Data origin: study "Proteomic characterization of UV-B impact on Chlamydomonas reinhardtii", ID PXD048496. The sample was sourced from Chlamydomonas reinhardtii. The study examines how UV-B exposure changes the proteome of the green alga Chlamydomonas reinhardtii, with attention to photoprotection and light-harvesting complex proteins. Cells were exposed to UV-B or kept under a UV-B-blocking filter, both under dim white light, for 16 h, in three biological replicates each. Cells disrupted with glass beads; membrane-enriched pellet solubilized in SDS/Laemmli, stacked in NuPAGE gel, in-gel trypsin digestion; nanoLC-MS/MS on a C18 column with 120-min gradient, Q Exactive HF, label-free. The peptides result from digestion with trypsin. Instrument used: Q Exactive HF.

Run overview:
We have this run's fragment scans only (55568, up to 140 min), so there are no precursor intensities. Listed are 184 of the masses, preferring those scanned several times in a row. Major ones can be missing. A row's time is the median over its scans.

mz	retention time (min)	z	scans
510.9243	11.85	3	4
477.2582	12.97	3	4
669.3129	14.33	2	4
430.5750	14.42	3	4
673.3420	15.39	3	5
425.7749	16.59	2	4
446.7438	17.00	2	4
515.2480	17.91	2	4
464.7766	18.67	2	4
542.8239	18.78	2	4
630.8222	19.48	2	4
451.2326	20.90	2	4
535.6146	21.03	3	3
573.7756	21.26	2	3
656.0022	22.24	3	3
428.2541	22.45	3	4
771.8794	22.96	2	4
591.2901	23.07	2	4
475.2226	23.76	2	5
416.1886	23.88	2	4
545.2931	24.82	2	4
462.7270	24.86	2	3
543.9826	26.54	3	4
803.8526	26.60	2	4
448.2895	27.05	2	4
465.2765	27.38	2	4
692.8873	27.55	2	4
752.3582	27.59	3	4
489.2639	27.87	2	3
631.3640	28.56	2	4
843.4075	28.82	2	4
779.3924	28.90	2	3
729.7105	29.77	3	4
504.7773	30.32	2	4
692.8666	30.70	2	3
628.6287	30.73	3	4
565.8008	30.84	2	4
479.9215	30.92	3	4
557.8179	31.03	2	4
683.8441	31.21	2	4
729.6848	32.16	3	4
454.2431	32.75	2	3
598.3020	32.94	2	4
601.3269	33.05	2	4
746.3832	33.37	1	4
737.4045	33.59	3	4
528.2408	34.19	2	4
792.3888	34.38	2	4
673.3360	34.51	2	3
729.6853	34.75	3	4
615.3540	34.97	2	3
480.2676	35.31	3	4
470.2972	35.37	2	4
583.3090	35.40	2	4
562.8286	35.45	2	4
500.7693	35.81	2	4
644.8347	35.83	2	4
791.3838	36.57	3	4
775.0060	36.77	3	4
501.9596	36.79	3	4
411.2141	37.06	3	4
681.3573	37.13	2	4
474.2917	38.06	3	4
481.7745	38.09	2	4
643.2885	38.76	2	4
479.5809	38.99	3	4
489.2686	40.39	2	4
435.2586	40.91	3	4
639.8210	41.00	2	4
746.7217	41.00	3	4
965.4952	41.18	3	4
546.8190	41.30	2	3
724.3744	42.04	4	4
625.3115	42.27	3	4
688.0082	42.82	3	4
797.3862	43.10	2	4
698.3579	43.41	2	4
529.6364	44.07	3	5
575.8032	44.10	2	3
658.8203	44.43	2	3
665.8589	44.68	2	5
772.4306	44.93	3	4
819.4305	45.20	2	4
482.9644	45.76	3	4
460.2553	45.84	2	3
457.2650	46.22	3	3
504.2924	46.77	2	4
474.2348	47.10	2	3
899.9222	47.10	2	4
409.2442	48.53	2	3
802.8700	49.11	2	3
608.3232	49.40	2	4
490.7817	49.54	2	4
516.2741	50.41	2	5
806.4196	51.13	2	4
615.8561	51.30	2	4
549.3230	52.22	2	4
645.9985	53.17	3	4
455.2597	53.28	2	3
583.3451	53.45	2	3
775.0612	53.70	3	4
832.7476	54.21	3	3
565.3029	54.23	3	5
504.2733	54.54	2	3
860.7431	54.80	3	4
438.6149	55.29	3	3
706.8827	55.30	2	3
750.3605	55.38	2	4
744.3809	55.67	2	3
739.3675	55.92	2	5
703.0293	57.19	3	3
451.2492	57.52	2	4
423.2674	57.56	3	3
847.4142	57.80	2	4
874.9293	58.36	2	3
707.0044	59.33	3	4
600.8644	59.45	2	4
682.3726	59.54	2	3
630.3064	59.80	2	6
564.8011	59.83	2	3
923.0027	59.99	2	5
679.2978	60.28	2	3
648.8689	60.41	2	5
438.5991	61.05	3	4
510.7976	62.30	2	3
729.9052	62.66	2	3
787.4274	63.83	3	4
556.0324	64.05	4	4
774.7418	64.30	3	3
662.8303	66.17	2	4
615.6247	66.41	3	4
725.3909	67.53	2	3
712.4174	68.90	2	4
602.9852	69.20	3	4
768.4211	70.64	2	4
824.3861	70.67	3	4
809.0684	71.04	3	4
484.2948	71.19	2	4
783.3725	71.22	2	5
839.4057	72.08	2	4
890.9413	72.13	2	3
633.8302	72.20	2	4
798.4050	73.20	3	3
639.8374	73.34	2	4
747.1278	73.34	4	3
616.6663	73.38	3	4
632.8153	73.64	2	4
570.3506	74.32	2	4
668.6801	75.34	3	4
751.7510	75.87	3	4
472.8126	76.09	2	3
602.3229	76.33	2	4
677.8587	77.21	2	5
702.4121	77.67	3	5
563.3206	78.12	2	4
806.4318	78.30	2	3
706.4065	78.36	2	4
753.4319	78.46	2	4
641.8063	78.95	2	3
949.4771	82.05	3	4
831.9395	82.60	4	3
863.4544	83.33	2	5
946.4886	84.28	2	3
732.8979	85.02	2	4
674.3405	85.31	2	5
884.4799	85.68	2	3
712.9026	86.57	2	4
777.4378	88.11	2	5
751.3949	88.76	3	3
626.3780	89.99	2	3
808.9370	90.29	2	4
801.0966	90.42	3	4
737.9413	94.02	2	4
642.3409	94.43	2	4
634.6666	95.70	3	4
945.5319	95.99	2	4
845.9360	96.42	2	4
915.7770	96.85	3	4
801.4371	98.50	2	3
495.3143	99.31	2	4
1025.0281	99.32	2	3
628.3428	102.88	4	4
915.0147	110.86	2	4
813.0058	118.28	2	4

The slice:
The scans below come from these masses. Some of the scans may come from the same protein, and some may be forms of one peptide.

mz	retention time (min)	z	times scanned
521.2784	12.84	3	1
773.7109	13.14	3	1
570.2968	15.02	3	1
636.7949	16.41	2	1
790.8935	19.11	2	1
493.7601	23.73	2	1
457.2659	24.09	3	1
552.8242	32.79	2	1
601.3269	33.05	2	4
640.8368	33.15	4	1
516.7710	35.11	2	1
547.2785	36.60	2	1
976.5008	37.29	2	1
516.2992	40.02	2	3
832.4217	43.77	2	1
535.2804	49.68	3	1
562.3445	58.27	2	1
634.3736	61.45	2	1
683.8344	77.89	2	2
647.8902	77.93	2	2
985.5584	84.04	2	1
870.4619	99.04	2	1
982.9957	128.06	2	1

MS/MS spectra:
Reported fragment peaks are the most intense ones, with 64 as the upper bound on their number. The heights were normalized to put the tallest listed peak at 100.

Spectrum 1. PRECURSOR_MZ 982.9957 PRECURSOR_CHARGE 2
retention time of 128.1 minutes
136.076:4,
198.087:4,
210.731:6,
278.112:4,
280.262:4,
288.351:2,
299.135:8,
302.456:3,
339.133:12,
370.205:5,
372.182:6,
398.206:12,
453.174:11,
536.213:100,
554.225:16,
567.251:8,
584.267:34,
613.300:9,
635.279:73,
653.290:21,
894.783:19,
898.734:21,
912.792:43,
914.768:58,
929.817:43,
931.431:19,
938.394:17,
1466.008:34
Best hit: [Formyl]-FYNTVIEELPSNVADLI
Assignment confidence: tentative
From: RNA helicase (CHLRE_06g298650v5, A0A2K3DQS2), if the peptide is right
Identified fragments: 136.08 is immonium Y, 299.14 is int(PSN), 339.13 is b2, 398.21 is int(PSNV), 453.17 is b3, 536.21 is b4-H2O, 554.23 is b4, 584.27 is int(PSNVAD), 635.28 is b5-H2O, 653.29 is b5

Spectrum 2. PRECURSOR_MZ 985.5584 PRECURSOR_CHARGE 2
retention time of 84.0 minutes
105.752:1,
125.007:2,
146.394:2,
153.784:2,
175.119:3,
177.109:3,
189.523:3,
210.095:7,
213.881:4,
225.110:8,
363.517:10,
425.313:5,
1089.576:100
Best hit: VLVLGATNLPYNLDQAIR
Assignment confidence: tentative
From: Uncharacterized protein (CHLRE_02g079300v5, A8IAJ1), if the peptide is right
Identified fragments: 175.12 is y1, 425.31 is b4, 1089.58 is y9

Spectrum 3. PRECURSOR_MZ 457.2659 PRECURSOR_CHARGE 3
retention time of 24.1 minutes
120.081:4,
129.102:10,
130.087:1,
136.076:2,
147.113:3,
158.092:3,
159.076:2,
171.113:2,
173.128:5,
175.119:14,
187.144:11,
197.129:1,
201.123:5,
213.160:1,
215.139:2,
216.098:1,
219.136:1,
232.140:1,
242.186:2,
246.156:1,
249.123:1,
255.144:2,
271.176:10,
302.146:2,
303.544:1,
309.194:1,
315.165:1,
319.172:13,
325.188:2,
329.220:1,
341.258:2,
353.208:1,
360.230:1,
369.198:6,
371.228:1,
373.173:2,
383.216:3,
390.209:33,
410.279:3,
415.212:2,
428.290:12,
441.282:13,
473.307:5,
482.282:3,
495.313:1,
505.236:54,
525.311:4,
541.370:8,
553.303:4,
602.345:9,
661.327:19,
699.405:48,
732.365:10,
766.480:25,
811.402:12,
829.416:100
Best hit: ISLKVPAGVDAGSR
Assignment confidence: confident
From: Chloroplast DnaJ-like protein 1 (CDJ1, Q66YD3)
Identified fragments: 158.09 is y1-NH3, 173.13 is a2, 175.12 is y1, 197.13 is int(VP), 201.12 is b2, 216.10 is int(AGS), 242.19 is int(LK), 302.15 is y3-NH3, 319.17 is y3, 325.19 is int(VPAG), 329.22 is int(SLK), 390.21 is y4, 415.21 is y9^2+, 428.29 is int(SLKV), 482.28 is b10-NH3^2+, 505.24 is y5, 541.37 is b5, 661.33 is y7, 732.37 is y8, 766.48 is b8, 811.40 is y9-H2O, 829.42 is y9

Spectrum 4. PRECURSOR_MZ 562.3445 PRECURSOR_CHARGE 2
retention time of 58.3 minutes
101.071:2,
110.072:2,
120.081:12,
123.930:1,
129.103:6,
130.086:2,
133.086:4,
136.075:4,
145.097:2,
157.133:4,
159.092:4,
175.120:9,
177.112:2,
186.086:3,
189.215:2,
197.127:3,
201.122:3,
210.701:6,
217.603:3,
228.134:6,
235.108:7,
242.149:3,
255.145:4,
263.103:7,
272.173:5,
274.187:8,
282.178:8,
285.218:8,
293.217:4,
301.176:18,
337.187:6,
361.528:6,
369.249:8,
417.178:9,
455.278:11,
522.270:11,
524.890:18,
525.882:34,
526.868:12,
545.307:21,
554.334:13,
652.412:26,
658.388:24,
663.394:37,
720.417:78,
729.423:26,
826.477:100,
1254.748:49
Best hit: LALPALAAEVR
Assignment confidence: confident
From: C3H1-type domain-containing protein (CHLRE_16g689535v5, A0A2K3CW83)
Identified fragments: 157.13 is a2, 175.12 is y1, 274.19 is y2, 545.31 is y5, 658.39 is y6, 729.42 is y7, 826.48 is y8

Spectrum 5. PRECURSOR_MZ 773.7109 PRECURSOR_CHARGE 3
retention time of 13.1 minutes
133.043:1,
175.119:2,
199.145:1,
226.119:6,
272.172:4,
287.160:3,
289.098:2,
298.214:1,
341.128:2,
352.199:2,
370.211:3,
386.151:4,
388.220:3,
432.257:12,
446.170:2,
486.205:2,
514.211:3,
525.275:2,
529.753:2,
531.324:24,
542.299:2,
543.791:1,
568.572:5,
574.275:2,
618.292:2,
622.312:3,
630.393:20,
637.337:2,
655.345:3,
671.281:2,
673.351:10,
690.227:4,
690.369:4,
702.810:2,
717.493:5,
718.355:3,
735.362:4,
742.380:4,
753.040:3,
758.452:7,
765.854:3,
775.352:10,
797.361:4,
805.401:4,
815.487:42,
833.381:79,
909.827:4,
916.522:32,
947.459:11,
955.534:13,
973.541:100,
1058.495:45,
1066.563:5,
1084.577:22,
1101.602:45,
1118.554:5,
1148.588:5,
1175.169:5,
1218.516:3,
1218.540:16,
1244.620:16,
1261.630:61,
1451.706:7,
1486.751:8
Best hit: KGTTPSTC[Carbamidomethyl]PQC[Carbamidomethyl]QGTGQVVSAVR
Assignment confidence: confident
From: Chloroplast DnaJ-like protein 1 (CDJ1, Q66YD3)
Identified fragments: 133.04 is immonium C(cam), 175.12 is y1, 199.15 is int(VV), 226.12 is int(PQ), 289.10 is int(QC[Carbamidomethyl]), 370.21 is b4-H2O, 386.15 is int(C[Carbamidomethyl]PQ), 388.22 is b4, 432.26 is y4, 446.17 is int(PSTC[Carbamidomethyl]), 514.21 is int(PQC[Carbamidomethyl]Q), 529.75 is b10^2+, 531.32 is y5, 542.30 is y11-H2O^2+, 622.31 is y12-H2O^2+, 630.39 is y6, 655.35 is b7-H2O, 671.28 is int(PSTC[Carbamidomethyl]PQ), 673.35 is b7, 735.36 is y14-NH3^2+, 758.45 is y7, 833.38 is b8, 916.52 is y9, 955.53 is y10-H2O, 973.54 is y10, 1058.50 is b10, 1084.58 is y11-NH3, 1101.60 is y11, 1218.52 is b11, 1261.63 is y12, 1486.75 is y14

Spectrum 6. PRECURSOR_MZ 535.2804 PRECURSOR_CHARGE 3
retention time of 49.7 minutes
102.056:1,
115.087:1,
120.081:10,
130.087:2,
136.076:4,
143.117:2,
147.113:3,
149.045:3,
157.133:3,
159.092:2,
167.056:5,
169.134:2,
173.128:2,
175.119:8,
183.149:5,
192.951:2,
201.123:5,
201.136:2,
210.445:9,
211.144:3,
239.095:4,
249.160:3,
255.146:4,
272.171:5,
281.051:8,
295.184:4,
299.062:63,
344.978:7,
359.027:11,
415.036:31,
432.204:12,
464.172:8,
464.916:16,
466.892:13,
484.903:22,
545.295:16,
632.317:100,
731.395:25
Best hit: TPLGTFQQVSLC[Carbamidomethyl]PR
Assignment confidence: fairly confident
From: Chloroplast DnaJ-like protein 1 (CDJ1, Q66YD3)
Identified fragments: 120.08 is immonium F, 173.13 is int(SL-CO), 175.12 is y1, 183.15 is int(PL-CO), 201.12 is int(SL), 211.14 is int(PL), 255.15 is y2-NH3, 272.17 is y2, 432.20 is y3, 545.30 is y4, 632.32 is y5, 731.40 is y6

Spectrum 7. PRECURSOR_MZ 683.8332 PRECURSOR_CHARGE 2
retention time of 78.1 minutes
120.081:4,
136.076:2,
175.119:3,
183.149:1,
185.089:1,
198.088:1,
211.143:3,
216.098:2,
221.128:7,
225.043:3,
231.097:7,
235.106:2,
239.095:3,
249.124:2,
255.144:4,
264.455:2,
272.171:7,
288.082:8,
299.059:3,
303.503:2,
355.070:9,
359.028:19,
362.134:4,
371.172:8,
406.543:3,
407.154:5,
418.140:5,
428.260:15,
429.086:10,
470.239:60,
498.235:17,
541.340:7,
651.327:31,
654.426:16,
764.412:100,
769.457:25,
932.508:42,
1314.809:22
Best hit: DGDFYDLLGVPR
Assignment confidence: confident
From: Chloroplast DnaJ-like protein 1 (CDJ1, Q66YD3)
Identified fragments: 120.08 is immonium F, 136.08 is immonium Y, 175.12 is y1, 255.14 is y2-NH3, 272.17 is y2, 288.08 is b3, 428.26 is y4, 541.34 is y5, 654.43 is y6, 769.46 is y7, 932.51 is y8

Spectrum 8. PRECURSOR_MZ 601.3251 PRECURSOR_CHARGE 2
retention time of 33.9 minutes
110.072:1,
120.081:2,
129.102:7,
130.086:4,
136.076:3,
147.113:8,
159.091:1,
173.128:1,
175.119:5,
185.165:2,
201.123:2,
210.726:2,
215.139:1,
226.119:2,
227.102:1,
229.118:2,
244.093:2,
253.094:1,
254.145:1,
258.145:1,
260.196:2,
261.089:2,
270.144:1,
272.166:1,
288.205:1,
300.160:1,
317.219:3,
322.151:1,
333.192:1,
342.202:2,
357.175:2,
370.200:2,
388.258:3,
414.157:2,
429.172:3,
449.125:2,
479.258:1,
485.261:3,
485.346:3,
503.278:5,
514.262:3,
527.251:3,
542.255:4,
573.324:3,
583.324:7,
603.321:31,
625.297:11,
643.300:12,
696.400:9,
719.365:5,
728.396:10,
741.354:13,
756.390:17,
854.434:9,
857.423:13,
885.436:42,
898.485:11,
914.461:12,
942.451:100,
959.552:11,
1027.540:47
Best hit: [Formyl]-RDELTLEGIK
Assignment confidence: leaning
From: RNA helicase (CHLRE_06g298650v5, A0A2K3DQS2), if the peptide is right
Identified fragments: 129.10 is y1-H2O, 130.09 is y1-NH3, 147.11 is y1, 215.14 is int(LT), 260.20 is y2, 317.22 is y3, 322.15 is b5^2+, 429.17 is b3, 514.26 is a4, 542.26 is b4, 625.30 is b5-H2O, 643.30 is b5, 728.40 is a6, 756.39 is b6, 885.44 is b7, 914.46 is a8, 942.45 is b8

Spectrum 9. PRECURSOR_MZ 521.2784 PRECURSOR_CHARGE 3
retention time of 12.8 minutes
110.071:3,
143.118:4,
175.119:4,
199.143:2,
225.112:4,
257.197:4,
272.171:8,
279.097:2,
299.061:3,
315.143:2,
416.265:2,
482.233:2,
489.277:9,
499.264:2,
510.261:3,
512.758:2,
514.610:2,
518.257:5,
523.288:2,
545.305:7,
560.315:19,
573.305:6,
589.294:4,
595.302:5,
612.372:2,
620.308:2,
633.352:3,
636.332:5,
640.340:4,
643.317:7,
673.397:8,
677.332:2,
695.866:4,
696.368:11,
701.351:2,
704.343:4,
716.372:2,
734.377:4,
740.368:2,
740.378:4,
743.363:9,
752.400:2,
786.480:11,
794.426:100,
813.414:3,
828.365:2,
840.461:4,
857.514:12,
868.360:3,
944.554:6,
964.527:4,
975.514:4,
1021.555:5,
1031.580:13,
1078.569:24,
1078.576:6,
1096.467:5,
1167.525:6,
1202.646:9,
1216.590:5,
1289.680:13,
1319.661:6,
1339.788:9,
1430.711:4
Best hit: IQGGQGGGLPHAGSGIR
Assignment confidence: fairly confident
From: starch synthase (CHLRE_13g579582v5, A0A2K3D096)
Identified fragments: 110.07 is immonium H, 175.12 is y1, 489.28 is y5, 560.32 is y6, 595.30 is y13-NH3^2+, 794.43 is y8, 964.53 is y10, 1021.56 is y11, 1078.58 is y12, 1430.71 is y16-H2O
Another precursor seems to contribute: AVTSGNSSALKEQLR (3+), giving 416.27 is y3, 545.31 is y4, 673.40 is y5, 786.48 is y6, 857.51 is y7, 944.55 is y8, 1031.58 is y9, 1202.65 is y11, 1289.68 is y12

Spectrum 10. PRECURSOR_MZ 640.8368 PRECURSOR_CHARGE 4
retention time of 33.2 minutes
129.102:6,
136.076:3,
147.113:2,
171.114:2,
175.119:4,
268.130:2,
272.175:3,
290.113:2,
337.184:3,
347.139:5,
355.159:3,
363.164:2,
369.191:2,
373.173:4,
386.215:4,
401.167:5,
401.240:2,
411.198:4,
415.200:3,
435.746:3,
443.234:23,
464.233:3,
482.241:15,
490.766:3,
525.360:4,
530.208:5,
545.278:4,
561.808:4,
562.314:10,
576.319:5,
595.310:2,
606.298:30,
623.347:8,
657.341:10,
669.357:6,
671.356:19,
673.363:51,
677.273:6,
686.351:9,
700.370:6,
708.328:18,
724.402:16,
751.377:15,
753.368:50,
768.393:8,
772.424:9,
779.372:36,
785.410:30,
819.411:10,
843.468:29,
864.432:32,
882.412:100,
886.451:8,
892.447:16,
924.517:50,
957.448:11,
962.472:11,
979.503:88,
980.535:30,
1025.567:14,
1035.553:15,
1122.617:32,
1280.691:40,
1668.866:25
Best hit: ATTHAPEAIVGAQYAVHAVPVQSSR
Assignment confidence: confident
From: Glycerol-3-phosphate dehydrogenase [NAD(+)] (CHLRE_12g511150v5, A8IKS4)
Identified fragments: 136.08 is immonium Y, 175.12 is y1, 337.18 is y6^2+, 363.16 is int(AQY), 411.20 is b4, 464.23 is b5-H2O, 482.24 is b5, 490.77 is y9^2+, 576.32 is y5, 657.34 is y12^2+, 673.36 is y6, 708.33 is b7, 751.38 is a8, 772.42 is y7, 779.37 is b8, 785.41 is y15^2+, 843.47 is y8, 886.45 is b18-NH3^2+, 892.45 is b9, 980.54 is y9, 1668.87 is y16

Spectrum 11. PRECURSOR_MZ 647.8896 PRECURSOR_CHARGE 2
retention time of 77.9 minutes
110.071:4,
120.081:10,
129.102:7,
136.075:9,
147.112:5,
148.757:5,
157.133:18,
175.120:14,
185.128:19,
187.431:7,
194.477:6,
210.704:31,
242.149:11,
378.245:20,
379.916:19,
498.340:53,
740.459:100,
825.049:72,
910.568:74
Best hit: ALEAGILEPLLR
Assignment confidence: fairly confident
From: Uncharacterized protein (CHLRE_03g180151v5, A8IDF2)
Identified fragments: 157.13 is a2, 175.12 is y1, 185.13 is b2, 242.15 is int(AGI), 498.34 is y4, 740.46 is y6, 910.57 is y8

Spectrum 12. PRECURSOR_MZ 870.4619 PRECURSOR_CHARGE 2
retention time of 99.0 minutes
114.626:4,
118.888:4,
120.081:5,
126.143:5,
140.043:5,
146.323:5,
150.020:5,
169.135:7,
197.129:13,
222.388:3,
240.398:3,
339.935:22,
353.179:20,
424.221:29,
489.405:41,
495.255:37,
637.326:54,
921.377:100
Best hit: [Gln->pyro-Glu]-QQLAAAAAAAAAGQLGAFR
Assignment confidence: tentative
From: Uncharacterized protein (CHLRE_09g416000v5, A0A2K3DFZ6), if the peptide is right
Identified fragments: 120.08 is immonium F, 353.18 is b3, 424.22 is b4, 495.26 is b5, 637.33 is b7

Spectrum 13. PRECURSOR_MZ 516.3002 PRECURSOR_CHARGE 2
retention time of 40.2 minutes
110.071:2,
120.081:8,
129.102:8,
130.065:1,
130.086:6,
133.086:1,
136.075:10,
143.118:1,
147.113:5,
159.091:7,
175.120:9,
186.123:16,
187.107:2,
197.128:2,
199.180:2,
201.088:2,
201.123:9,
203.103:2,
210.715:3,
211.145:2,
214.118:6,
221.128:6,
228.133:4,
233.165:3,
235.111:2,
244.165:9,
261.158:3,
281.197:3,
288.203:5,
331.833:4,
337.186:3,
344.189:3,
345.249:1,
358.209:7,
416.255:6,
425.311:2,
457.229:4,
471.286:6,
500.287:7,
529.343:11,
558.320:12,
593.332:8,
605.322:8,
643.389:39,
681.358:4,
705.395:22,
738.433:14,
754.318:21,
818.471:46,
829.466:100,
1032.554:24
Best hit: NVLFSINPK
Assignment confidence: confident
From: Uncharacterized protein (CHLRE_01g009950v5, A8JCZ5)
Identified fragments: 120.08 is immonium F, 129.10 is y1-H2O, 130.09 is y1-NH3, 147.11 is y1, 186.12 is a2, 214.12 is b2, 244.17 is y2, 344.19 is y6-H2O^2+, 358.21 is y3, 471.29 is y4, 558.32 is y5, 705.40 is y6, 818.47 is y7

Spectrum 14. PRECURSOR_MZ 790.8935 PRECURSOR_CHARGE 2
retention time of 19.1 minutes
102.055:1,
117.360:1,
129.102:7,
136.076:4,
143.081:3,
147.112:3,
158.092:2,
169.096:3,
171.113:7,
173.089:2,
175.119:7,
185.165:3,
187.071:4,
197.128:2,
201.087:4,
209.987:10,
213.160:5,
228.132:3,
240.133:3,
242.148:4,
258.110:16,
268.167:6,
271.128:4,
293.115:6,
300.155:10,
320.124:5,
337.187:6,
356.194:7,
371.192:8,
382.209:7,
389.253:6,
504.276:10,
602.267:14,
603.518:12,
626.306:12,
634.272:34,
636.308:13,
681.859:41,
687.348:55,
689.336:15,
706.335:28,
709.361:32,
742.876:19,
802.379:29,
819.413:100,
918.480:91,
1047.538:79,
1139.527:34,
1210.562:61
Best hit: IGEAYEVLSDDNKK
Assignment confidence: confident
From: Chloroplast DnaJ-like protein 1 (CDJ1, Q66YD3)
Identified fragments: 102.06 is immonium E, 129.10 is y1-H2O, 136.08 is immonium Y, 147.11 is y1, 171.11 is b2, 185.17 is int(VL-CO), 187.07 is int(GE), 201.09 is int(EA), 213.16 is int(VL), 258.11 is int(GEA), 293.12 is int(YE), 300.16 is b3, 371.19 is b4, 389.25 is y3, 504.28 is y4, 706.34 is y6, 819.41 is y7, 918.48 is y8, 1047.54 is y9

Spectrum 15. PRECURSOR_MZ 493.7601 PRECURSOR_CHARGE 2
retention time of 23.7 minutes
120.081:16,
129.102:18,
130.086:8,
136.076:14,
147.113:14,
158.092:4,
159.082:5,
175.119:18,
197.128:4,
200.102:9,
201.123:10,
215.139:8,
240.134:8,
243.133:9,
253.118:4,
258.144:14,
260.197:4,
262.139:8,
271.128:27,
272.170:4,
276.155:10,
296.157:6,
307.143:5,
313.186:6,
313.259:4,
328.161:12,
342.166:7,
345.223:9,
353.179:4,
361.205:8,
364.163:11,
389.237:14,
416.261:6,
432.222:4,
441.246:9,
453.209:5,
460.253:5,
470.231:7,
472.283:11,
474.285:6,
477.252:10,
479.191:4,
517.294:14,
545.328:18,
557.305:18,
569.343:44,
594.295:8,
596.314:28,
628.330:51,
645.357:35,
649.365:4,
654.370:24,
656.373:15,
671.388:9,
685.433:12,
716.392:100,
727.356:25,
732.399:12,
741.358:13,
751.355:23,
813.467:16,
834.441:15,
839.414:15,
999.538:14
Best hit: no peptide assigned

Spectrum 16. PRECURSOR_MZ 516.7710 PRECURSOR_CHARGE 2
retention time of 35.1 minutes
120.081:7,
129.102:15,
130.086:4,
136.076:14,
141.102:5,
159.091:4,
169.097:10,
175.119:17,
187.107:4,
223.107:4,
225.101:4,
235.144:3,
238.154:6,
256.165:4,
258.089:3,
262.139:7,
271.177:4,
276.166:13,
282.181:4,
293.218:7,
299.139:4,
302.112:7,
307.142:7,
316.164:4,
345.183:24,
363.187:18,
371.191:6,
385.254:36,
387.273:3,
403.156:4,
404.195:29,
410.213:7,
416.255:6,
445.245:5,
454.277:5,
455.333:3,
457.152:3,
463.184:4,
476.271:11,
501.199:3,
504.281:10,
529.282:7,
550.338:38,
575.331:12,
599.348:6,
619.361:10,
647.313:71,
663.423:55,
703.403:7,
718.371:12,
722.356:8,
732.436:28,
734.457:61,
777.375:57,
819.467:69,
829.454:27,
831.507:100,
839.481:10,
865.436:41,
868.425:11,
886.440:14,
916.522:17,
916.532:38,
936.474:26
Best hit: K[Formyl]VDWLTDK
Assignment confidence: tentative
Next best: [Formyl]-KVDWLTDK - doubtful
The peaks do not settle the modification site.
From: RNA helicase (CHLRE_06g298650v5, A0A2K3DQS2), if the peptide is right
Identified fragments for the first candidate: 129.10 is a1, 130.09 is y1-NH3, 159.09 is immonium W, 238.15 is b2-H2O, 256.17 is b2, 262.14 is y2, 363.19 is y3, 371.19 is b3, 476.27 is y4, 777.38 is y6, 868.43 is b7-H2O

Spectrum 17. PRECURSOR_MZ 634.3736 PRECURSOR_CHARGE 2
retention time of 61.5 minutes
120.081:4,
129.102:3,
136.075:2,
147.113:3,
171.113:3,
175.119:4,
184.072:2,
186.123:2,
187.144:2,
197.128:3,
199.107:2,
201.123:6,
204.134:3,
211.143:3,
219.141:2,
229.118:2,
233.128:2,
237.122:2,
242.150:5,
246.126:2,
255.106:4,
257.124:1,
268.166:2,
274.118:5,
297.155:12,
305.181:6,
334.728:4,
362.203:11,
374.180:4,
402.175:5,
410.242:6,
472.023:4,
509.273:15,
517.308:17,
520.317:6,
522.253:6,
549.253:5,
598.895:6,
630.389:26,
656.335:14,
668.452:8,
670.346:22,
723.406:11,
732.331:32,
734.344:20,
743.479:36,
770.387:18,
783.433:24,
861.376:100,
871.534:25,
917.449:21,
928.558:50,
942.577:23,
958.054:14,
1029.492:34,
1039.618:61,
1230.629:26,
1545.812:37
Best hit: EVPAQLLSLAAR
Assignment confidence: confident
From: Uncharacterized protein (CHLRE_03g163700v5, A0A2K3DWL3)
Identified fragments: 175.12 is y1, 201.12 is a2, 229.12 is b2, 268.17 is int(VPA), 297.16 is int(PAQ), 410.24 is int(PAQL), 517.31 is y5, 520.32 is y10^2+, 630.39 is y6, 743.48 is y7, 871.53 is y8, 942.58 is y9, 1039.62 is y10

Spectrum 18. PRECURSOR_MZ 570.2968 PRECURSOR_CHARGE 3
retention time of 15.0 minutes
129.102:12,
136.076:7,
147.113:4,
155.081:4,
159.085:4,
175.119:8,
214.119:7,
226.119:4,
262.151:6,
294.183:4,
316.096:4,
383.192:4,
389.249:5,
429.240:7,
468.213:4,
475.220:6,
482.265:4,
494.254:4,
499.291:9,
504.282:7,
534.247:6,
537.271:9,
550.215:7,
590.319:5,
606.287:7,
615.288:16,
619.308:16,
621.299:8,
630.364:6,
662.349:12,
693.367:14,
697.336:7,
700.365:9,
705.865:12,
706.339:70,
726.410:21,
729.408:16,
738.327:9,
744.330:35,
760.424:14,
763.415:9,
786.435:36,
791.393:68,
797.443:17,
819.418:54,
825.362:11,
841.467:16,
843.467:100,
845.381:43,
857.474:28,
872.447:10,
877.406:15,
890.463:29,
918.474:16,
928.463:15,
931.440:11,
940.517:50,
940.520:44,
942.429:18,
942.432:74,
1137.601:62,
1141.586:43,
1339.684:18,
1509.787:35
Compared with scan 14, the neutral mass is about 128.10 Da heavier. Shared peaks include that scan's y1, y3, y4, y6, y7 and y8. Moved by the same mass: that scan's b4 to 499.29 (b5 here).
Best hit: KIGEAYEVLSDDNKK
Assignment confidence: confident
From: Chloroplast DnaJ-like protein 1 (CDJ1, Q66YD3)
Identified fragments: 129.10 is y1-H2O, 136.08 is immonium Y, 147.11 is y1, 389.25 is y3, 482.27 is b5-NH3, 499.29 is b5, 504.28 is y4, 537.27 is b10-NH3^2+, 619.31 is y5, 662.35 is b6, 697.34 is y12-NH3^2+, 706.34 is y6, 791.39 is b7, 819.42 is y7, 872.45 is b8-H2O, 890.46 is b8, 918.47 is y8

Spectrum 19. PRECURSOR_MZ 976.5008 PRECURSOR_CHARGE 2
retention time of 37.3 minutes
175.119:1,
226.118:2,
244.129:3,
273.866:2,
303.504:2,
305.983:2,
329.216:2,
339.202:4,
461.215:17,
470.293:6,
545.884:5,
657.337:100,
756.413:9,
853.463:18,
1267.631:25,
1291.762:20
Best hit: AATLLSQAGGDNPVPVGPC[Carbamidomethyl]K
Assignment confidence: fairly confident
From: RRM domain-containing protein (CHLRE_04g213905v5, A0A2K3DTX1)
Identified fragments: 226.12 is b3-H2O, 244.13 is b3, 339.20 is b4-H2O, 461.22 is y4, 470.29 is b5, 657.34 is y6, 756.41 is b8, 853.46 is y8, 1267.63 is y13

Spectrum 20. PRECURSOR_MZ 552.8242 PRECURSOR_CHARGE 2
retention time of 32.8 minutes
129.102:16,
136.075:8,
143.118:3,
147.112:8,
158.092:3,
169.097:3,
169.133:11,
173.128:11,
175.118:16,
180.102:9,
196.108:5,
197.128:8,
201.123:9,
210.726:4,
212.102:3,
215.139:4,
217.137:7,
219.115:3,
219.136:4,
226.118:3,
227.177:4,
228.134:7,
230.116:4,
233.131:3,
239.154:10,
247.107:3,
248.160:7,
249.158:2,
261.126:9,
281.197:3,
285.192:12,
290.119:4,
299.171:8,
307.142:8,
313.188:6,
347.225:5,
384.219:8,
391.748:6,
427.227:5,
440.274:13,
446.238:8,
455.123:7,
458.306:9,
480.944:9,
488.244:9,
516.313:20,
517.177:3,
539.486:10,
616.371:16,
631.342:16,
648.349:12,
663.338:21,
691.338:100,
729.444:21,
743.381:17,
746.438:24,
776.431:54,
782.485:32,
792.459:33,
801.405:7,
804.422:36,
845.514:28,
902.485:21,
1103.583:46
Best hit: [Formyl]-KGVAINFVTK
Assignment confidence: doubtful
Next best: K[Formyl]GVAINFVTK - doubtful
The peaks do not settle the modification site.
From: RNA helicase (CHLRE_06g298650v5, A0A2K3DQS2), if the peptide is right
Identified fragments for the first candidate: 129.10 is a1, 147.11 is y1, 196.11 is b2-H2O, 248.16 is y2, 249.16 is b5^2+, 285.19 is a3, 313.19 is b3, 347.23 is y3, 384.22 is b4, 792.46 is y7

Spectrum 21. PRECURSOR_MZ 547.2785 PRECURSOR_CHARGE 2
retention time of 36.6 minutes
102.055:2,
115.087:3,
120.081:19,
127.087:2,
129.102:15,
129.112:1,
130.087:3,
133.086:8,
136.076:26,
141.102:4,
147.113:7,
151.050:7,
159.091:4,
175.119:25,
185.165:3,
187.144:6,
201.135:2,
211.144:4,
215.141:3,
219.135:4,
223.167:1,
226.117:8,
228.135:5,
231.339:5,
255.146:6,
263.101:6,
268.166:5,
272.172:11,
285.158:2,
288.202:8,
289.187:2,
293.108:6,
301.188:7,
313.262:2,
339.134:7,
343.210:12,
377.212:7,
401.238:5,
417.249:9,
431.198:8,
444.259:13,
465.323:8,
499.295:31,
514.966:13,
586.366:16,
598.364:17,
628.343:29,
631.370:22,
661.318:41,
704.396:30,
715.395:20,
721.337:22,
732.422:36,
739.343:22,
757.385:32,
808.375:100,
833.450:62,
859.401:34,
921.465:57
Best hit: ATLFDEEIR
Assignment confidence: confident
From: Golgi apparatus protein 1 (CHLRE_12g503500v5, A0A2K3D338)
Identified fragments: 102.06 is immonium E, 120.08 is immonium F, 129.11 is immonium R, 175.12 is y1, 268.17 is b3-H2O, 288.20 is y2, 417.25 is y3, 661.32 is y5, 808.38 is y6, 921.47 is y7

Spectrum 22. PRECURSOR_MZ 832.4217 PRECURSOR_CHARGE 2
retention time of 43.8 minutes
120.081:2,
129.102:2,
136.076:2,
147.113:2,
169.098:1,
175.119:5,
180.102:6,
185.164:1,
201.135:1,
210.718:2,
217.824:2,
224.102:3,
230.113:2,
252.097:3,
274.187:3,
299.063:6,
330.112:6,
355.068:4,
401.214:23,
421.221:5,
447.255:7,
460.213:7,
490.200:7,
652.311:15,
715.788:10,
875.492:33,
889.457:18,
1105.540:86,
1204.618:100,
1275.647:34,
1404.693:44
Best hit: LM[Oxidation]QAVDDYVLVPER
Assignment confidence: fairly confident
From: Elongation factor Tu (CHLRE_06g259150v5, A0A2K3DML6)
Identified fragments: 136.08 is immonium Y, 175.12 is y1, 401.21 is y3, 875.49 is y7, 1105.54 is y9, 1204.62 is y10, 1275.65 is y11

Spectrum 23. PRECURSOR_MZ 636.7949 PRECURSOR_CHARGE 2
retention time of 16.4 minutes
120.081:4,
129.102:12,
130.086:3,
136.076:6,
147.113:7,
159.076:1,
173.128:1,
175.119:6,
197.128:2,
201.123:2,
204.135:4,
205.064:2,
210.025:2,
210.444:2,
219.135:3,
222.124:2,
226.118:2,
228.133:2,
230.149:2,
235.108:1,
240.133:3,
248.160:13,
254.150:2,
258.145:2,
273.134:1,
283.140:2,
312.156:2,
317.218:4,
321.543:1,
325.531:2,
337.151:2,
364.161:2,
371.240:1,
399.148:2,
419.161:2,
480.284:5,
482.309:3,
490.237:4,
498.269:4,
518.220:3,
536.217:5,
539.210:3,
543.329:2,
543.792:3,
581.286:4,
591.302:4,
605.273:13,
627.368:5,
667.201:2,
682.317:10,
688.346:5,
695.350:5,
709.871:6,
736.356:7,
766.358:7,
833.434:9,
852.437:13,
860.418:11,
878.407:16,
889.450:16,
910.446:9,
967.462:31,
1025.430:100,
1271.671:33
Best hit: TGFDDRAFDTK
Assignment confidence: confident
From: RNA helicase (CHLRE_06g298650v5, A0A2K3DQS2)
Identified fragments: 120.08 is immonium F, 129.10 is y1-H2O, 130.09 is y1-NH3, 147.11 is y1, 159.08 is b2, 230.15 is y2-H2O, 248.16 is y2, 490.24 is int(DRAF), 581.29 is y5, 1025.43 is b9

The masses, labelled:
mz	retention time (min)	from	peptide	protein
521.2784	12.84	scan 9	IQGGQGGGLPHAGSGIR	starch synthase (A0A2K3D096)
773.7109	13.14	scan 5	KGTTPSTC[Carbamidomethyl]PQC[Carbamidomethyl]QGTGQVVSAVR	CDJ1
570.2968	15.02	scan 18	KIGEAYEVLSDDNKK	CDJ1
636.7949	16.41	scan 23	TGFDDRAFDTK	RNA helicase (A0A2K3DQS2)
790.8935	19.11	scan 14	IGEAYEVLSDDNKK	CDJ1
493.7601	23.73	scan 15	not assigned	-
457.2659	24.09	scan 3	ISLKVPAGVDAGSR	CDJ1
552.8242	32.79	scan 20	[Formyl]-KGVAINFVTK (only a guess)	RNA helicase (A0A2K3DQS2), if the peptide is right
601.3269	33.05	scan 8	[Formyl]-RDELTLEGIK (uncertain)	RNA helicase (A0A2K3DQS2), if the peptide is right
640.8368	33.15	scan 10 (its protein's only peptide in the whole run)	ATTHAPEAIVGAQYAVHAVPVQSSR	Glycerol-3-phosphate dehydrogenase [NAD(+)] (A8IKS4) (rests on one peptide)
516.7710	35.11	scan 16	K[Formyl]VDWLTDK (only a guess)	RNA helicase (A0A2K3DQS2), if the peptide is right
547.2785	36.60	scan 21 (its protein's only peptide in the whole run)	ATLFDEEIR	Golgi apparatus protein 1 (A0A2K3D338) (rests on one peptide)
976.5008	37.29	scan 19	AATLLSQAGGDNPVPVGPC[Carbamidomethyl]K	RRM domain-containing protein (A0A2K3DTX1)
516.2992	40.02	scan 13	NVLFSINPK	Uncharacterized protein (A8JCZ5)
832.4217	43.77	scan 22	LM[Oxidation]QAVDDYVLVPER	Elongation factor Tu (A0A2K3DML6)
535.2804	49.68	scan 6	TPLGTFQQVSLC[Carbamidomethyl]PR	CDJ1
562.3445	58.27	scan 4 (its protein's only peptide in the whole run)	LALPALAAEVR	C3H1-type domain-containing protein (A0A2K3CW83) (rests on one peptide)
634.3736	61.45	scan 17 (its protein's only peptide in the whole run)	EVPAQLLSLAAR	Uncharacterized protein (A0A2K3DWL3) (rests on one peptide)
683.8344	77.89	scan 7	DGDFYDLLGVPR	CDJ1
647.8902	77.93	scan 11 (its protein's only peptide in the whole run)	ALEAGILEPLLR	Uncharacterized protein (A8IDF2) (rests on one peptide)
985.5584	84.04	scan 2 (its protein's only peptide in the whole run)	VLVLGATNLPYNLDQAIR (uncertain)	Uncharacterized protein (A8IAJ1), if the peptide is right (rests on one peptide)
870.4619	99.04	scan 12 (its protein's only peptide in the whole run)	[Gln->pyro-Glu]-QQLAAAAAAAAAGQLGAFR (uncertain)	Uncharacterized protein (A0A2K3DFZ6), if the peptide is right (rests on one peptide)
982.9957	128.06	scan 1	[Formyl]-FYNTVIEELPSNVADLI (only a guess)	RNA helicase (A0A2K3DQS2), if the peptide is right

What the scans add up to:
- Scans 3, 5, 6, 7, 14 and 18: 6 peptides of Chloroplast DnaJ-like protein 1 (CDJ1, Q66YD3). These scans cover residues 46-57, 91-105, 210-245 and 271-284 of its 418 residues.